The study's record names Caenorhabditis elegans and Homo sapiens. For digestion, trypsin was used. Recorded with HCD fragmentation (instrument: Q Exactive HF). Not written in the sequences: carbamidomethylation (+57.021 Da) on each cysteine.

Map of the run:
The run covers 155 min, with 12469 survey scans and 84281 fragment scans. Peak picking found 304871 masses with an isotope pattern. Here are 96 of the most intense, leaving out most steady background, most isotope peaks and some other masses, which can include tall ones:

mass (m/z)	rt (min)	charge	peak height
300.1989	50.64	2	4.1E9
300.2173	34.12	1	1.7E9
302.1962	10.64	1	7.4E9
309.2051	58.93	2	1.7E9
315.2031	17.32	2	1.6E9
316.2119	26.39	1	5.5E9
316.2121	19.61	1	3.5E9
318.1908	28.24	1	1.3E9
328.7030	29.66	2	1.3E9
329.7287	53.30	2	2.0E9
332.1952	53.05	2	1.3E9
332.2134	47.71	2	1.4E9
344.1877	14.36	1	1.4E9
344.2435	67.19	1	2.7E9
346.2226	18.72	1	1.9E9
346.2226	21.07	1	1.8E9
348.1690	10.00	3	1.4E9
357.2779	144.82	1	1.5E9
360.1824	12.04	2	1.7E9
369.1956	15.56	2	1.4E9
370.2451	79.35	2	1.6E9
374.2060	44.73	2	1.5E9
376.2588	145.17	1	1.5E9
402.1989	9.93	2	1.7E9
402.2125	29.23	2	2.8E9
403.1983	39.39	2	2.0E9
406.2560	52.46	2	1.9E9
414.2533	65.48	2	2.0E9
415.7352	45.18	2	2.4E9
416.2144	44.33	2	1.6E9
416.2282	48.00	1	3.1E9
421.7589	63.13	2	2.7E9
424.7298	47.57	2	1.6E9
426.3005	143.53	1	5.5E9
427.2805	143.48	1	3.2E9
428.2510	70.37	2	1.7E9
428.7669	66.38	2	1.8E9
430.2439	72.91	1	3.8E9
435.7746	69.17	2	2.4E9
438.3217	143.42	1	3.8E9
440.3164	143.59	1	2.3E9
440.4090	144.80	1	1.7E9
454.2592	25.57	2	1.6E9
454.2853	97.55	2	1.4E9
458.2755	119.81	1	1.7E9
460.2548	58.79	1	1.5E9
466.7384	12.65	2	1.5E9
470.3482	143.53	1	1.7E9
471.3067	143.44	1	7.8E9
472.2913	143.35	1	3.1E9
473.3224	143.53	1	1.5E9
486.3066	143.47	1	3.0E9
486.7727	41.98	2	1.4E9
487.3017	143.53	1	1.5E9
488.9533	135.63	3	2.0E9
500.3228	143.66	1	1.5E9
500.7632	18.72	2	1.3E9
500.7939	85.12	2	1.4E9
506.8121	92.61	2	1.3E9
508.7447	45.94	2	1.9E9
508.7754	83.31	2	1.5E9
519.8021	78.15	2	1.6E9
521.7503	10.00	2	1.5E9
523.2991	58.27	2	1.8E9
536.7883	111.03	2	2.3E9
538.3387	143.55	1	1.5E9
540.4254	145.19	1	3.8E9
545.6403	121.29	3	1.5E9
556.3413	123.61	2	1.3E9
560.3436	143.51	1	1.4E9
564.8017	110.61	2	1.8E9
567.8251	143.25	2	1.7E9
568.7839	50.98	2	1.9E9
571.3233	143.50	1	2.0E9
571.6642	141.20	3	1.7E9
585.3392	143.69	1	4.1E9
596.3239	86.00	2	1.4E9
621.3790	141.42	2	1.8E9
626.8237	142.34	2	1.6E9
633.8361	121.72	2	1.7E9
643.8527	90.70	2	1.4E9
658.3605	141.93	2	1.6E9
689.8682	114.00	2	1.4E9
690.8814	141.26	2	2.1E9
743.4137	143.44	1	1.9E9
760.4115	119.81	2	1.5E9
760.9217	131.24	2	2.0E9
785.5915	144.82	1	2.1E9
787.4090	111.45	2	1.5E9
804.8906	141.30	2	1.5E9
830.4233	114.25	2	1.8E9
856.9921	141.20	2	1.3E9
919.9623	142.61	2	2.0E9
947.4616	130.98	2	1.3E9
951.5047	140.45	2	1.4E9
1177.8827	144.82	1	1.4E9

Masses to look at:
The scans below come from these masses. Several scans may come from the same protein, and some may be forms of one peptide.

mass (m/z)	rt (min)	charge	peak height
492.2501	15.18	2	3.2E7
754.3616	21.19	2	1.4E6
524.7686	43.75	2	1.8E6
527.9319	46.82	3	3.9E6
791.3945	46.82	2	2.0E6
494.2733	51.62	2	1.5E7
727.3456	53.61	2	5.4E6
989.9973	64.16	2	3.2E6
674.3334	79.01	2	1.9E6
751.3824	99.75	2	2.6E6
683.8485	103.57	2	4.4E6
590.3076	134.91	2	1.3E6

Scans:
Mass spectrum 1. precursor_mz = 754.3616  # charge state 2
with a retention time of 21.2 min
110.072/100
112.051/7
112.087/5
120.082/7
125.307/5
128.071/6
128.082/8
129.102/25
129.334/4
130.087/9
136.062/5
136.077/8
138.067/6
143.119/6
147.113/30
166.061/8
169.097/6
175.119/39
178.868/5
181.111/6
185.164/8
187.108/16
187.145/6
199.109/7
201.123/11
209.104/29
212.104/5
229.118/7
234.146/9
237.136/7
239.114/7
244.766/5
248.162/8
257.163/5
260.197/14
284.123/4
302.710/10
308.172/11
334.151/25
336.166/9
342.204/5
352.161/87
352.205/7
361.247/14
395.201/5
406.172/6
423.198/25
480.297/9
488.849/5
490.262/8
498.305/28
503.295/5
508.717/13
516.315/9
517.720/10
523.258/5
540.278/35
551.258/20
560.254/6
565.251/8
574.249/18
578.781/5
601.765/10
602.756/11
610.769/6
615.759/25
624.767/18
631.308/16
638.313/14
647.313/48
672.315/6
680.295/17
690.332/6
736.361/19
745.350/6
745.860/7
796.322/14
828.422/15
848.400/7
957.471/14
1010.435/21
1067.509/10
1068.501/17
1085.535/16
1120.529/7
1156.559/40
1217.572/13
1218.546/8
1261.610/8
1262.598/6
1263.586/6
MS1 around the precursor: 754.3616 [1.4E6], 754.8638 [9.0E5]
Best match: DVHAQESGADHTLK
Conf.: firm, 99%
From: Thyroglobulin type-1 domain-containing protein (test-1, O44466)
Ions assigned: 147.113 [y1 +K] | 260.197 [y2 +L] | 361.247 [y3 +T] | 498.305 [y4 +H] | 828.422 [y8] | 957.471 [y9 +E] | 1085.535 [y10 +Q] | 1156.559 [y11 +A] | 578.781 [y11^2+] | 647.313 [y12^2+ +H] | 352.161 [b3 +DVH] | 423.198 [b4 +A] | 551.258 [b5 +Q] | 680.295 [b6 +E] | 1010.435 [b10] | 574.249 [b11^2+ +H] | 624.767 [b12^2+ +T] | 129.102 [y1-H2O] | 130.087 [y1-NH3] | 480.297 [y4-H2O] | 1067.509 [y10-H2O] | 1068.501 [y10-NH3] | 638.313 [y12-H2O^2+] | 334.151 [b3-H2O] | 615.759 [b12-H2O^2+] | 672.315 [b13-H2O^2+] | 187.108 [a2] | 745.350 [prec-H2O^2+] | 745.860 [prec-NH3^2+] | 181.111 [int. HA-CO] | 209.104 [int. HA] | 237.136 [int. VH] | 239.114 [int. HT] | 308.172 [int. VHA] | 110.072 [imm H]

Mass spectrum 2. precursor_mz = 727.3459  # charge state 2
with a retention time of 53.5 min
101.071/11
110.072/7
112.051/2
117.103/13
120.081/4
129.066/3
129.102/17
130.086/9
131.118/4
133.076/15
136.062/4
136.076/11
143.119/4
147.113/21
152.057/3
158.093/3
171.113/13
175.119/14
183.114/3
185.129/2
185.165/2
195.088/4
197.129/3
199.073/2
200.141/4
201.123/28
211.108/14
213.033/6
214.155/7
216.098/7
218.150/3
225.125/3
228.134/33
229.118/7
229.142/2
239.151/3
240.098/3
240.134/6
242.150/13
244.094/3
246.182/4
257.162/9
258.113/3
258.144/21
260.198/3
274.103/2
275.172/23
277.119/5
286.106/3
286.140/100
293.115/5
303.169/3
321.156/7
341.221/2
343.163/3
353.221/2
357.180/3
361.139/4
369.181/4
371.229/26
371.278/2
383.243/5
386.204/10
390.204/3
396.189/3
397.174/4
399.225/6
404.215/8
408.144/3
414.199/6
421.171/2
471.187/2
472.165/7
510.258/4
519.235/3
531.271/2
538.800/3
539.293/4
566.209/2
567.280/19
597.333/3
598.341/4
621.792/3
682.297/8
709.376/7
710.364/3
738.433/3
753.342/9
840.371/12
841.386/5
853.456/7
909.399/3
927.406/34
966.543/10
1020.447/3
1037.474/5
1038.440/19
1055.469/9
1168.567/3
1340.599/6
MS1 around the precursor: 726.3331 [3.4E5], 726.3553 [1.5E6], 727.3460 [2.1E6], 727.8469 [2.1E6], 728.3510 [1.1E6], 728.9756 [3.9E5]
Best match: IGDIQSSADYEQK
Conf.: firm, 99%
From: Valine--tRNA ligase (glp-4, Q9U1Q4)
Ions assigned: 147.113 [y1 +K] | 275.172 [y2 +Q] | 404.215 [y3 +E] | 567.280 [y4 +Y] | 753.342 [y6 +AD] | 840.371 [y7 +S] | 927.406 [y8 +S] | 1055.469 [y9 +Q] | 1340.599 [y12 +GDI] | 171.113 [b2 +IG] | 286.140 [b3 +D] | 399.225 [b4 +I] | 129.102 [y1-H2O] | 130.086 [y1-NH3] | 257.162 [y2-H2O] | 386.204 [y3-H2O] | 909.399 [y8-H2O] | 1038.440 [y9-NH3] | 519.235 [y9-H2O^2+] | 510.258 [b5-NH3] | 143.119 [a2] | 258.144 [a3] | 371.229 [a4] | 201.123 [int. DI-CO] | 214.155 [int. IQ-CO] | 216.098 [int. QS] | 229.118 [int. DI] | 242.150 [int. IQ] | 274.103 [int. SAD] | 293.115 [int. YE] | 357.180 [int. DIQ] | 408.144 [int. DYE] | 414.199 [int. GDIQ] | 421.171 [int. YEQ] | 101.071 [imm Q] | 136.076 [imm Y]

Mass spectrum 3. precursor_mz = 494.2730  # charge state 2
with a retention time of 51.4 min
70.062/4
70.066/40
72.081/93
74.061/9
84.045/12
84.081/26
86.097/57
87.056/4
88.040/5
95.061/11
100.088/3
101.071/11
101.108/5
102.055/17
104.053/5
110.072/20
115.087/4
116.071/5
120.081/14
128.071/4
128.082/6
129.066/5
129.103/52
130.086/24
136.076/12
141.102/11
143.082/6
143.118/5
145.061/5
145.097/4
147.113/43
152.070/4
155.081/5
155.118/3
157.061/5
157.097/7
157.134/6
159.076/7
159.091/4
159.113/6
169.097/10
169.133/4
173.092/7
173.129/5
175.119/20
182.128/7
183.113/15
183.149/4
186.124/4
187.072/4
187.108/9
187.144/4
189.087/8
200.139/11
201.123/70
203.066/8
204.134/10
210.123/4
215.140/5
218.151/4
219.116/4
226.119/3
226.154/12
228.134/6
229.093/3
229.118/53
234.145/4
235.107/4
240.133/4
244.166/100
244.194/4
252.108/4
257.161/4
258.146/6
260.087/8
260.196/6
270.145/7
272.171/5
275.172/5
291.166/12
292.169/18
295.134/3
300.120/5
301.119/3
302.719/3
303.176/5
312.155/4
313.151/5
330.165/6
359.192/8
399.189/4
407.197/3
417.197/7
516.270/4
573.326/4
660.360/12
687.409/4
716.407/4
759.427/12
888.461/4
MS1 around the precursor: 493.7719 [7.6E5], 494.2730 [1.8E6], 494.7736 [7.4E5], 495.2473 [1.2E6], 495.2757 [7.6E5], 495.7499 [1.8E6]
Best match: VEVSTIDPK
Conf.: firm, 99%
From: Transthyretin-like family protein (ttr-59, H2KYJ2)
Ions assigned: 147.113 [y1 +K] | 244.166 [y2 +P] | 359.192 [y3 +D] | 573.326 [y5 +TI] | 660.360 [y6 +S] | 759.427 [y7 +V] | 888.461 [y8 +E] | 229.118 [b2 +VE] | 516.270 [b5 +VST] | 129.103 [y1-H2O] | 130.086 [y1-NH3] | 226.154 [y2-H2O] | 201.123 [a2] | 159.113 [int. VS-CO] | 169.097 [int. VS-H2O] | 187.108 [int. VS] | 187.144 [int. TI-CO] | 189.087 [int. ST] | 215.140 [int. TI] | 312.155 [int. TID-H2O] | 330.165 [int. TID] | 417.197 [int. EVST] | 70.066 [imm P] | 72.081 [imm V] | 74.061 [imm T] | 84.045 [imm E-H2O] | 84.081 [imm K-NH3] | 86.097 [imm L/I] | 88.040 [imm D] | 101.108 [imm K] | 102.055 [imm E]

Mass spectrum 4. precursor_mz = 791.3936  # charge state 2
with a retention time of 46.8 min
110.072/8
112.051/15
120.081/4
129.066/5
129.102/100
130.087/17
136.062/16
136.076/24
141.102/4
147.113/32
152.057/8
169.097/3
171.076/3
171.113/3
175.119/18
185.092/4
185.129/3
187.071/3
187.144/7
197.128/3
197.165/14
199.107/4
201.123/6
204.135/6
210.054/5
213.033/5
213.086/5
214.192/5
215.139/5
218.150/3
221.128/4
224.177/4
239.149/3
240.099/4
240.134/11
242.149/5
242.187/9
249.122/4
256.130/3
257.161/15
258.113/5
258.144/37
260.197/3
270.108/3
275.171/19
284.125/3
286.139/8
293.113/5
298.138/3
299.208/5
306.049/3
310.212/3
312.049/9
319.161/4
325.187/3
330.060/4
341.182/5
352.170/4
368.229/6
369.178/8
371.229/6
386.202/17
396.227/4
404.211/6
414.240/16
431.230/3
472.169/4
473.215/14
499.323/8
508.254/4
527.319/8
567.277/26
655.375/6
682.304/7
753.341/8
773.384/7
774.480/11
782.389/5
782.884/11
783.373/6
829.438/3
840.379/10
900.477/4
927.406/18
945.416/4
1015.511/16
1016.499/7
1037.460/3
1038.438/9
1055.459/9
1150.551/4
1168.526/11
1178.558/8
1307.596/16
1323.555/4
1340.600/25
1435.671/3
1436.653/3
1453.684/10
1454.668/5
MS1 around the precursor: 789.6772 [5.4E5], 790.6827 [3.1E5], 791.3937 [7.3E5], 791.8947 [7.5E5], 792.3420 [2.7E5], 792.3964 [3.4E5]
Compared with scan 2, this peptide measures about 128.10 Da heavier. The peaks in common include that scan's y2, y3, y4, y6, y7, y8, y9 and y12. Moved by the same mass: scan 2's b2 to 299.208 (b3 here), b3 to 414.240 (b4 here), b4 to 527.319 (b5 here).
Best match: KIGDIQSSADYEQK
Conf.: firm, 99%
From: Valine--tRNA ligase (glp-4, Q9U1Q4)
Ions assigned: 147.113 [y1 +K] | 275.171 [y2 +Q] | 404.211 [y3 +E] | 567.277 [y4 +Y] | 682.304 [y5 +D] | 753.341 [y6 +A] | 840.379 [y7 +S] | 927.406 [y8 +S] | 1055.459 [y9 +Q] | 1340.600 [y12 +GDI] | 1453.684 [y13 +I] | 242.187 [b2 +KI] | 299.208 [b3 +G] | 414.240 [b4 +D] | 527.319 [b5 +I] | 655.375 [b6 +Q] | 829.438 [b8 +SS] | 900.477 [b9 +A] | 1015.511 [b10 +D] | 508.254 [b10^2+] | 1178.558 [b11 +Y] | 1307.596 [b12 +E] | 1435.671 [b13 +Q] | 129.102 [y1-H2O] | 130.087 [y1-NH3] | 257.161 [y2-H2O] | 258.144 [y2-NH3] | 386.202 [y3-H2O] | 1037.460 [y9-H2O] | 1038.438 [y9-NH3] | 1150.551 [y10-H2O] | 1323.555 [y12-NH3] | 1436.653 [y13-NH3] | 224.177 [b2-H2O] | 396.227 [b4-H2O] | 214.192 [a2] | 499.323 [a5] | 782.389 [prec-H2O^2+] | 782.884 [prec-NH3^2+] | 171.113 [int. IG] | 187.071 [int. AD] | 242.149 [int. IQ] | 286.139 [int. IGD] | 293.113 [int. YE] | 136.076 [imm Y]

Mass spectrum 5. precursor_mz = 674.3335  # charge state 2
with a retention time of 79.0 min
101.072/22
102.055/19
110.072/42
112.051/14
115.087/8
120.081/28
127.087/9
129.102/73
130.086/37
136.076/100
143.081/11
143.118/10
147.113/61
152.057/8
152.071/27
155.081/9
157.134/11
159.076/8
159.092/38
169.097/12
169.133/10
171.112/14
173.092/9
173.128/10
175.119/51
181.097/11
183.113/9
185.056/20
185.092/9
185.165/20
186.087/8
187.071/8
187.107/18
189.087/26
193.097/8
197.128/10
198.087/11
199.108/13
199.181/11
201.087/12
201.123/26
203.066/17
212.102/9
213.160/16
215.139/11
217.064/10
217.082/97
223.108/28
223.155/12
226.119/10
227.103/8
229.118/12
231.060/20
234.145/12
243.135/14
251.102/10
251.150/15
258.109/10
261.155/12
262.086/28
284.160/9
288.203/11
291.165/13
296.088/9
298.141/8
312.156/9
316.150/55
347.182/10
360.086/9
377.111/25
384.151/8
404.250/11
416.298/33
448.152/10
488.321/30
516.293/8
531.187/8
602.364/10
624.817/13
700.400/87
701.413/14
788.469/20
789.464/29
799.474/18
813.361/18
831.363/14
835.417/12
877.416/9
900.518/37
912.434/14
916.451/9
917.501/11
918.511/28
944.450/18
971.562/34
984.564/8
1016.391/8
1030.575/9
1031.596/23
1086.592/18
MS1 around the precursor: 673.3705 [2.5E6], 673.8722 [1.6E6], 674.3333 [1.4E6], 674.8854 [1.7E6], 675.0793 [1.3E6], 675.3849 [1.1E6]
Best match: M(+15.99)NDATVPDVITR
Conf.: firm, 99%
From: Serine protease K12H4.7 (C26B9.5, Q18198)
Ions assigned: 175.119 [y1 +R] | 488.321 [y4 +VIT] | 700.400 [y6 +PD] | 799.474 [y7 +V] | 900.518 [y8 +T] | 971.562 [y9 +A] | 1086.592 [y10 +D] | 262.086 [b2 +M(+15.99)N] | 377.111 [b3 +D] | 448.152 [b4 +A] | 198.087 [b2-CH4SO] | 360.086 [b3-NH3] | 384.151 [b4-CH4SO] | 531.187 [b5-H2O]
Probable co-eluting peptide: SEVLESVADIRK [z=2] - 147.113 [y1] | 217.082 [b2] | 316.150 [b3] | 416.298 [y3] | 602.364 [y5] | 788.469 [y7]

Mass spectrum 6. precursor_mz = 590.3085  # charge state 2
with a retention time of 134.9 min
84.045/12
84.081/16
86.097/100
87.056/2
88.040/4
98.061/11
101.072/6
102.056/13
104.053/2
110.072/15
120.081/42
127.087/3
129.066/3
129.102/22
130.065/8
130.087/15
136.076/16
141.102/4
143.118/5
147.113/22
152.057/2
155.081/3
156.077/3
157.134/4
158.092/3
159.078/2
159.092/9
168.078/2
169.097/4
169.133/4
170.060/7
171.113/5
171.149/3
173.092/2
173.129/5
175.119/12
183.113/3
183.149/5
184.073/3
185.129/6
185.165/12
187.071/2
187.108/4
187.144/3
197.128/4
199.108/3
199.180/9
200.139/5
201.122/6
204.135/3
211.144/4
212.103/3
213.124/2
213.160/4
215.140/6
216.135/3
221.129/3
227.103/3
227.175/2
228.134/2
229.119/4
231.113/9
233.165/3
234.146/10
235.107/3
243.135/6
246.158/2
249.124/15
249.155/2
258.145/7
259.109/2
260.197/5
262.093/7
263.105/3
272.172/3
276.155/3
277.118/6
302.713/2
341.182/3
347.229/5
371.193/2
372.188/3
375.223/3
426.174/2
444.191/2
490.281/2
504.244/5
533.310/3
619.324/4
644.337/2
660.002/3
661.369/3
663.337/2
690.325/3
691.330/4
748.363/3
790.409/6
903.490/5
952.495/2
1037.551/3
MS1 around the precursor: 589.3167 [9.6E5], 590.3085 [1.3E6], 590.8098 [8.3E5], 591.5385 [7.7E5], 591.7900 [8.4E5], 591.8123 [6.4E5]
Best match: EFLEQWLSK
Conf.: firm, 99%
From: Uncharacterized protein C56G2.3 (C56G2.3, Q09287)
Ions assigned: 147.113 [y1 +K] | 234.146 [y2 +S] | 347.229 [y3 +L] | 533.310 [y4 +W] | 661.369 [y5 +Q] | 790.409 [y6 +E] | 903.490 [y7 +L] | 277.118 [b2 +EF] | 129.102 [y1-H2O] | 130.087 [y1-NH3] | 216.135 [y2-H2O] | 644.337 [y5-NH3] | 259.109 [b2-H2O] | 372.188 [b3-H2O] | 102.056 [a1] | 249.124 [a2] | 371.193 [int. LEQ] | 426.174 [int. EQW-H2O] | 444.191 [int. EQW] | 84.045 [imm E-H2O] | 84.081 [imm K-NH3] | 86.097 [imm L/I] | 101.072 [imm Q] | 120.081 [imm F] | 159.092 [imm W]

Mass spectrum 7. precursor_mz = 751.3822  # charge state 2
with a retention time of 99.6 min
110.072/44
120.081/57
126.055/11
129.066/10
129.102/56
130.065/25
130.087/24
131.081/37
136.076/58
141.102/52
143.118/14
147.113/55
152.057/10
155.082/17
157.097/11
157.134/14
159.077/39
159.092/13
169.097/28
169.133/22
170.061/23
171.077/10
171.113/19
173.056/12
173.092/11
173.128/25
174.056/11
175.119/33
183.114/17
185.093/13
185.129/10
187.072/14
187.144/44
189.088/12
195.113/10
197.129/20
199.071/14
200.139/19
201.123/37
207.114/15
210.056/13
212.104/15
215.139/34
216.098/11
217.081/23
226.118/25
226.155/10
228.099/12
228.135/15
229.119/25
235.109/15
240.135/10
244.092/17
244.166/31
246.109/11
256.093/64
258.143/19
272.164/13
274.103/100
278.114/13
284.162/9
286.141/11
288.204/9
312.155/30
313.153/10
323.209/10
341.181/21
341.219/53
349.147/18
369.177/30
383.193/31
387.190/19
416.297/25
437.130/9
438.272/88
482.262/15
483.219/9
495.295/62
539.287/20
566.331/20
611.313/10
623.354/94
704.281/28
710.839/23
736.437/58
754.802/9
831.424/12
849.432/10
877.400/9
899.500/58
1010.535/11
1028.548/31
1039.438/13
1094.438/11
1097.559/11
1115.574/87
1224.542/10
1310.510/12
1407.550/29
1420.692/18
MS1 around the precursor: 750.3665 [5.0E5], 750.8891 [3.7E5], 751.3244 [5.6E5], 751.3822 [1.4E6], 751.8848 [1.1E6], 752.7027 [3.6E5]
Best match: GDTLSEYIGAGPPPK
Conf.: firm, 99%
From: Phosphatidylethanolamine-binding protein homolog F40A3.3 (F40A3.3, O16264)
Ions assigned: 147.113 [y1 +K] | 244.166 [y2 +P] | 341.219 [y3 +P] | 438.272 [y4 +P] | 495.295 [y5 +G] | 566.331 [y6 +A] | 623.354 [y7 +G] | 736.437 [y8 +I] | 899.500 [y9 +Y] | 1028.548 [y10 +E] | 1115.574 [y11 +S] | 173.056 [b2 +GD] | 274.103 [b3 +T] | 387.190 [b4 +L] | 129.102 [y1-H2O] | 130.087 [y1-NH3] | 226.155 [y2-H2O] | 323.209 [y3-H2O] | 1010.535 [y10-H2O] | 1097.559 [y11-H2O] | 256.093 [b3-H2O] | 369.177 [b4-H2O] | 246.109 [a3] | 226.118 [int. AGP] | 136.076 [imm Y]

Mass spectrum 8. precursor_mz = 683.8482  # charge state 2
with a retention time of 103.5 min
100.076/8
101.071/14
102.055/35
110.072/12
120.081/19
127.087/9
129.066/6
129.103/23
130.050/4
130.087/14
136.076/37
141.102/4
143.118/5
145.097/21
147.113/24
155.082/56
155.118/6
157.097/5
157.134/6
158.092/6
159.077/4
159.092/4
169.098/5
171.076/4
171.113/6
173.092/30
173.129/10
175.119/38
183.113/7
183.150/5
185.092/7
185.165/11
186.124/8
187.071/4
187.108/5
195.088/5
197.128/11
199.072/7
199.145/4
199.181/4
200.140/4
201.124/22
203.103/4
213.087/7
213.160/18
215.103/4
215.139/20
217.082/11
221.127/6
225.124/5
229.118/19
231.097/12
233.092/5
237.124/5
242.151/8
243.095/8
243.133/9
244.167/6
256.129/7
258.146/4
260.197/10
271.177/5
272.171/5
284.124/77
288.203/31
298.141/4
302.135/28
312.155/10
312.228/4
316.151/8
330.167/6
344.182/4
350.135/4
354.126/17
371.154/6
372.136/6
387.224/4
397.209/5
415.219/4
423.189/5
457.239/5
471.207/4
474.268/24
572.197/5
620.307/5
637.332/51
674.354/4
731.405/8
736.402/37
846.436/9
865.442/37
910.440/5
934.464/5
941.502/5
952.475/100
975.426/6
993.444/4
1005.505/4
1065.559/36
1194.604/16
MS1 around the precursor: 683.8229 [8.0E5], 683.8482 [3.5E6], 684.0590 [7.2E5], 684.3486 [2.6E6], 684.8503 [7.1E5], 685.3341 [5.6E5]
Best match: ATELSEVYGEIR
Conf.: firm, 99%
From: Ubiquitin thioesterase otubain-like (otub-1, Q9XVR6)
Ions assigned: 175.119 [y1 +R] | 288.203 [y2 +I] | 474.268 [y4 +GE] | 637.332 [y5 +Y] | 736.402 [y6 +V] | 865.442 [y7 +E] | 952.475 [y8 +S] | 1065.559 [y9 +L] | 1194.604 [y10 +E] | 173.092 [b2 +AT] | 302.135 [b3 +E] | 415.219 [b4 +L] | 158.092 [y1-NH3] | 271.177 [y2-NH3] | 457.239 [y4-NH3] | 620.307 [y5-NH3] | 934.464 [y8-H2O] | 155.082 [b2-H2O] | 284.124 [b3-H2O] | 397.209 [b4-H2O] | 145.097 [a2] | 387.224 [a4] | 159.077 [int. GE-CO] | 173.129 [int. LS-CO] | 183.113 [int. LS-H2O] | 187.071 [int. GE] | 199.072 [int. SE-H2O] | 201.124 [int. LS] | 203.103 [int. TE-CO] | 213.087 [int. TE-H2O] | 215.139 [int. EL-CO] | 217.082 [int. SE] | 225.124 [int. EL-H2O] | 229.118 [int. EV] | 231.097 [int. TE] | 243.133 [int. EL] | 298.141 [int. SEV-H2O] | 312.155 [int. ELS-H2O] | 316.151 [int. SEV] | 330.167 [int. ELS] | 344.182 [int. TEL] | 350.135 [int. YGE] | 102.055 [imm E] | 136.076 [imm Y]

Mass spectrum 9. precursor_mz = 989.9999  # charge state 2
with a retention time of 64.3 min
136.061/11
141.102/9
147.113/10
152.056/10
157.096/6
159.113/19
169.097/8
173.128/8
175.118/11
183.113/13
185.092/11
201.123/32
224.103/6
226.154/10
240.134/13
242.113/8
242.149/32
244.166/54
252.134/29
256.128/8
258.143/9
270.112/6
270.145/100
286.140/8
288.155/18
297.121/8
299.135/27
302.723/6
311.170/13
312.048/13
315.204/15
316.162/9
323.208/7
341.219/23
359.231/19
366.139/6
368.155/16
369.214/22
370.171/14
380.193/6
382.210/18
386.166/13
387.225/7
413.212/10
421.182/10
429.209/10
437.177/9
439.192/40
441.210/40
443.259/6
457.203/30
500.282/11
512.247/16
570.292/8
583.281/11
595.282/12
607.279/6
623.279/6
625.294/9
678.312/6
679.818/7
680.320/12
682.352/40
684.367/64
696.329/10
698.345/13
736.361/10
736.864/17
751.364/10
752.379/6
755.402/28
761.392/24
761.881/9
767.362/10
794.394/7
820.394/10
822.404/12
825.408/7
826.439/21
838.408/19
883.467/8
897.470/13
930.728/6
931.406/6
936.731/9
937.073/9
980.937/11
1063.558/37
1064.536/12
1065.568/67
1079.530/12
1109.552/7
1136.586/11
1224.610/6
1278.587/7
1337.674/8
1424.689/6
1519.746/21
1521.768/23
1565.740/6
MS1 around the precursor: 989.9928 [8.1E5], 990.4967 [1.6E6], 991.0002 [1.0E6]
Best match: PSGGSAPAAAAPSGGAAPKAEEK
Conf.: firm, 99%
From: Large ribosomal subunit protein P2 (rplp-2.1, O01504)
Ions assigned: 147.113 [y1 +K] | 185.092 [b2 +PS] | 242.113 [b3 +G] | 299.135 [b4 +G] | 386.166 [b5 +S] | 457.203 [b6 +A] | 625.294 [b8 +PA] | 696.329 [b9 +A] | 767.362 [b10 +A] | 838.408 [b11 +A] | 752.379 [b19^2+] | 258.143 [y2-H2O] | 755.402 [y7-NH3] | 826.439 [y8-NH3] | 1337.674 [y15-NH3] | 224.103 [b3-H2O] | 368.155 [b5-H2O] | 439.192 [b6-H2O] | 607.279 [b8-H2O] | 678.312 [b9-H2O] | 820.394 [b11-H2O] | 157.096 [a2] | 429.209 [a6] | 240.134 [int. APA] | 256.128 [int. SAP] | 311.170 [int. APAA] | 370.171 [int. PSGGA] | 382.210 [int. PAAAA] | 441.210 [int. PSGGAA]

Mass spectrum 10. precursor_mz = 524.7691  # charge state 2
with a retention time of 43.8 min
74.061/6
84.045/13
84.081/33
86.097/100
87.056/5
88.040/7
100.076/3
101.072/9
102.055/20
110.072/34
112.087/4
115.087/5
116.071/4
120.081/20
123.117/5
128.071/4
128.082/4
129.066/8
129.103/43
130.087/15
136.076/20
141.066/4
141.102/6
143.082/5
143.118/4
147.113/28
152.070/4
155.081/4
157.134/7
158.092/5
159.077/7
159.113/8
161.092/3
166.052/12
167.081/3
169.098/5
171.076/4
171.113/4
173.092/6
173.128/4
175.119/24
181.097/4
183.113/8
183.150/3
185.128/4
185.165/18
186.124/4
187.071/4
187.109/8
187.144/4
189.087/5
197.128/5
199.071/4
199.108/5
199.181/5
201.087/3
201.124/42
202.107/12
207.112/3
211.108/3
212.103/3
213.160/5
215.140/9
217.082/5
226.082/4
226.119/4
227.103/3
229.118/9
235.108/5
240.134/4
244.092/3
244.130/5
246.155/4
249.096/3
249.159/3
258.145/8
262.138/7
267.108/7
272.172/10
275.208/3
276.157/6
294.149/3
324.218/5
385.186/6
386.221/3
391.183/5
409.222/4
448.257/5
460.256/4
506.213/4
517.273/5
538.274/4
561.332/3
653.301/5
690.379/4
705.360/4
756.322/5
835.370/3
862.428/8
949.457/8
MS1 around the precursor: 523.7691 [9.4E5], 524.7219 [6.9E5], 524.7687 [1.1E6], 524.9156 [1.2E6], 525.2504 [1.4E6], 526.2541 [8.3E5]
Best match: VSGDELSVSR
Conf.: firm, 99%
From: DeHydrogenases, Short chain (C55A6.3, P90778)
Ions assigned: 175.119 [y1 +R] | 448.257 [y4 +SVS] | 561.332 [y5 +L] | 690.379 [y6 +E] | 862.428 [y8 +GD] | 949.457 [y9 +S] | 187.109 [b2 +VS] | 244.130 [b3 +G] | 158.092 [y1-NH3] | 169.098 [b2-H2O] | 226.119 [b3-H2O] | 159.113 [a2] | 84.045 [imm E-H2O] | 86.097 [imm L/I] | 88.040 [imm D] | 102.055 [imm E] | 112.087 [imm R-NH3]

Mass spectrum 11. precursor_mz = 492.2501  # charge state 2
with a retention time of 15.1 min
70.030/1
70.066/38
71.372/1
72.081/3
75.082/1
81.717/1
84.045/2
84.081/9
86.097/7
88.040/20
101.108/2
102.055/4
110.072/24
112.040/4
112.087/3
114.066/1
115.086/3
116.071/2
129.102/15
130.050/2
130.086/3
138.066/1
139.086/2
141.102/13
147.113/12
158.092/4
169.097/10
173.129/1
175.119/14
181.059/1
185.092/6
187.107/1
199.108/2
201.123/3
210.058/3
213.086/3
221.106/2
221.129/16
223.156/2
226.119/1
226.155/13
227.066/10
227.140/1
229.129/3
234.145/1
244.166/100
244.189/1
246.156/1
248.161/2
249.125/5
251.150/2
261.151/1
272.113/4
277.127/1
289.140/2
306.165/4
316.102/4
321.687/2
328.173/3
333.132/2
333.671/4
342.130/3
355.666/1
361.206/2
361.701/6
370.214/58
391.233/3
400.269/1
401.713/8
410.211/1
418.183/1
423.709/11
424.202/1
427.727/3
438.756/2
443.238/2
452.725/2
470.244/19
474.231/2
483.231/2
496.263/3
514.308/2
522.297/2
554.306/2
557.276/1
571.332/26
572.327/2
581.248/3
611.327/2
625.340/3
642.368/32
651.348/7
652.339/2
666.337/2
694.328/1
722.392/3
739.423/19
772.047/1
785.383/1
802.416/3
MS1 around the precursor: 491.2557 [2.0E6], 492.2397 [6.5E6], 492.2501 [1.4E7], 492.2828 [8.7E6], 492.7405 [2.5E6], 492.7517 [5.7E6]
Best match: (+42.01)-SDPAGNRPK
Conf.: firm, 99%
From: Valine--tRNA ligase (glp-4, Q9U1Q4)
Ions assigned: 147.113 [y1 +K] | 244.166 [y2 +P] | 400.269 [y3 +R] | 514.308 [y4 +N] | 571.332 [y5 +G] | 642.368 [y6 +A] | 321.687 [y6^2+] | 739.423 [y7 +P] | 370.214 [y7^2+] | 427.727 [y8^2+ +D] | 130.050 [b1 +(+42.01)-S] | 342.130 [b3 +DP] | 129.102 [y1-H2O] | 130.086 [y1-NH3] | 226.155 [y2-H2O] | 227.140 [y2-NH3] | 554.306 [y5-NH3] | 625.340 [y6-NH3] | 722.392 [y7-NH3] | 361.701 [y7-NH3^2+] | 227.066 [b2-H2O] | 102.055 [a1] | 141.102 [int. PA-CO] | 169.097 [int. PA] | 185.092 [int. DP-CO] | 213.086 [int. DP] | 226.119 [int. PAG] | 328.173 [int. GNR] | 496.263 [int. PAGNR] | 70.066 [imm P] | 84.081 [imm K-NH3] | 88.040 [imm D] | 101.108 [imm K] | 112.087 [imm R-NH3]

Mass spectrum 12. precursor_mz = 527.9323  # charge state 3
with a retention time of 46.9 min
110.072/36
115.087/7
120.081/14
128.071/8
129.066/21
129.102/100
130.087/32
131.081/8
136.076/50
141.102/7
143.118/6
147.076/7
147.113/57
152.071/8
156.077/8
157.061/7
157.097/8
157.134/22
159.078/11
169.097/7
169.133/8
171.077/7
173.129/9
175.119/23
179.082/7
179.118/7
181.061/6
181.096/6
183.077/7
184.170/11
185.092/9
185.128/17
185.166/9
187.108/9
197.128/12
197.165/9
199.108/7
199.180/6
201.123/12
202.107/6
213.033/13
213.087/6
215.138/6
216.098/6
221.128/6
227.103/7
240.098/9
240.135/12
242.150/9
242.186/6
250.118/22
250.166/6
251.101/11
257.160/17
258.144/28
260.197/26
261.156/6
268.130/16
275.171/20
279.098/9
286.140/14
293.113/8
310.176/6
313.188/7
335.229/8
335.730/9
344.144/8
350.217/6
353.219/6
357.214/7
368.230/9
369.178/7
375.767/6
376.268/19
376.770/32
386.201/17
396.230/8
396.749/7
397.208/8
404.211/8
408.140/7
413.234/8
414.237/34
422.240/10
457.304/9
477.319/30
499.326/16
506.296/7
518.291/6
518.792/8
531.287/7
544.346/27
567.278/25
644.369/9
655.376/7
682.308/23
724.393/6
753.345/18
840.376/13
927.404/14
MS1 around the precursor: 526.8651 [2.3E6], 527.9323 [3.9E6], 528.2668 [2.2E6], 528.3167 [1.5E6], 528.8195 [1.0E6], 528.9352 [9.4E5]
Same neutral mass as scan 4, in a different charge state and at about the same time. Recurring here: that scan's y1, y2, y3, y4, y5, y6, y7 and y8.
Best match: KIGDIQSSADYEQK
Conf.: firm, 99%
From: Valine--tRNA ligase (glp-4, Q9U1Q4)
Ions assigned: 147.113 [y1 +K] | 275.171 [y2 +Q] | 404.211 [y3 +E] | 567.278 [y4 +Y] | 682.308 [y5 +D] | 753.345 [y6 +A] | 840.376 [y7 +S] | 927.404 [y8 +S] | 242.186 [b2 +KI] | 414.237 [b4 +GD] | 655.376 [b6 +IQ] | 129.102 [y1-H2O] | 130.087 [y1-NH3] | 257.160 [y2-H2O] | 258.144 [y2-NH3] | 386.201 [y3-H2O] | 141.102 [b3-H2O^2+] | 396.230 [b4-H2O] | 397.208 [b4-NH3] | 199.108 [b4-NH3^2+] | 724.393 [b7-H2O] | 286.140 [int. IGD] | 408.140 [int. DYE] | 136.076 [imm Y]

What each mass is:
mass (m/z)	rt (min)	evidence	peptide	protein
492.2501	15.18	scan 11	(+42.01)-SDPAGNRPK	glp-4
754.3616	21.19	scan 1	DVHAQESGADHTLK	test-1
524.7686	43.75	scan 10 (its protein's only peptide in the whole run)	VSGDELSVSR	C55A6.3 (rests on one peptide)
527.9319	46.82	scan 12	KIGDIQSSADYEQK	glp-4
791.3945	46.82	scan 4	KIGDIQSSADYEQK	glp-4
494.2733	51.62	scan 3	VEVSTIDPK	ttr-59
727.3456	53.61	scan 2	IGDIQSSADYEQK	glp-4
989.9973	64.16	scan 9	PSGGSAPAAAAPSGGAAPKAEEK	rplp-2.1
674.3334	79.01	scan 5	M(+15.99)NDATVPDVITR	C26B9.5
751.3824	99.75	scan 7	GDTLSEYIGAGPPPK	F40A3.3
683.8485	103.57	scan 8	ATELSEVYGEIR	otub-1
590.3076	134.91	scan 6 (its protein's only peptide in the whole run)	EFLEQWLSK	C56G2.3 (rests on one peptide)

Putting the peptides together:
- Scans 2, 4, 11 and 12: 3 peptides of Valine--tRNA ligase (glp-4, Q9U1Q4). These scans cover residues 2-10 and 1003-1016 of its 1050 residues.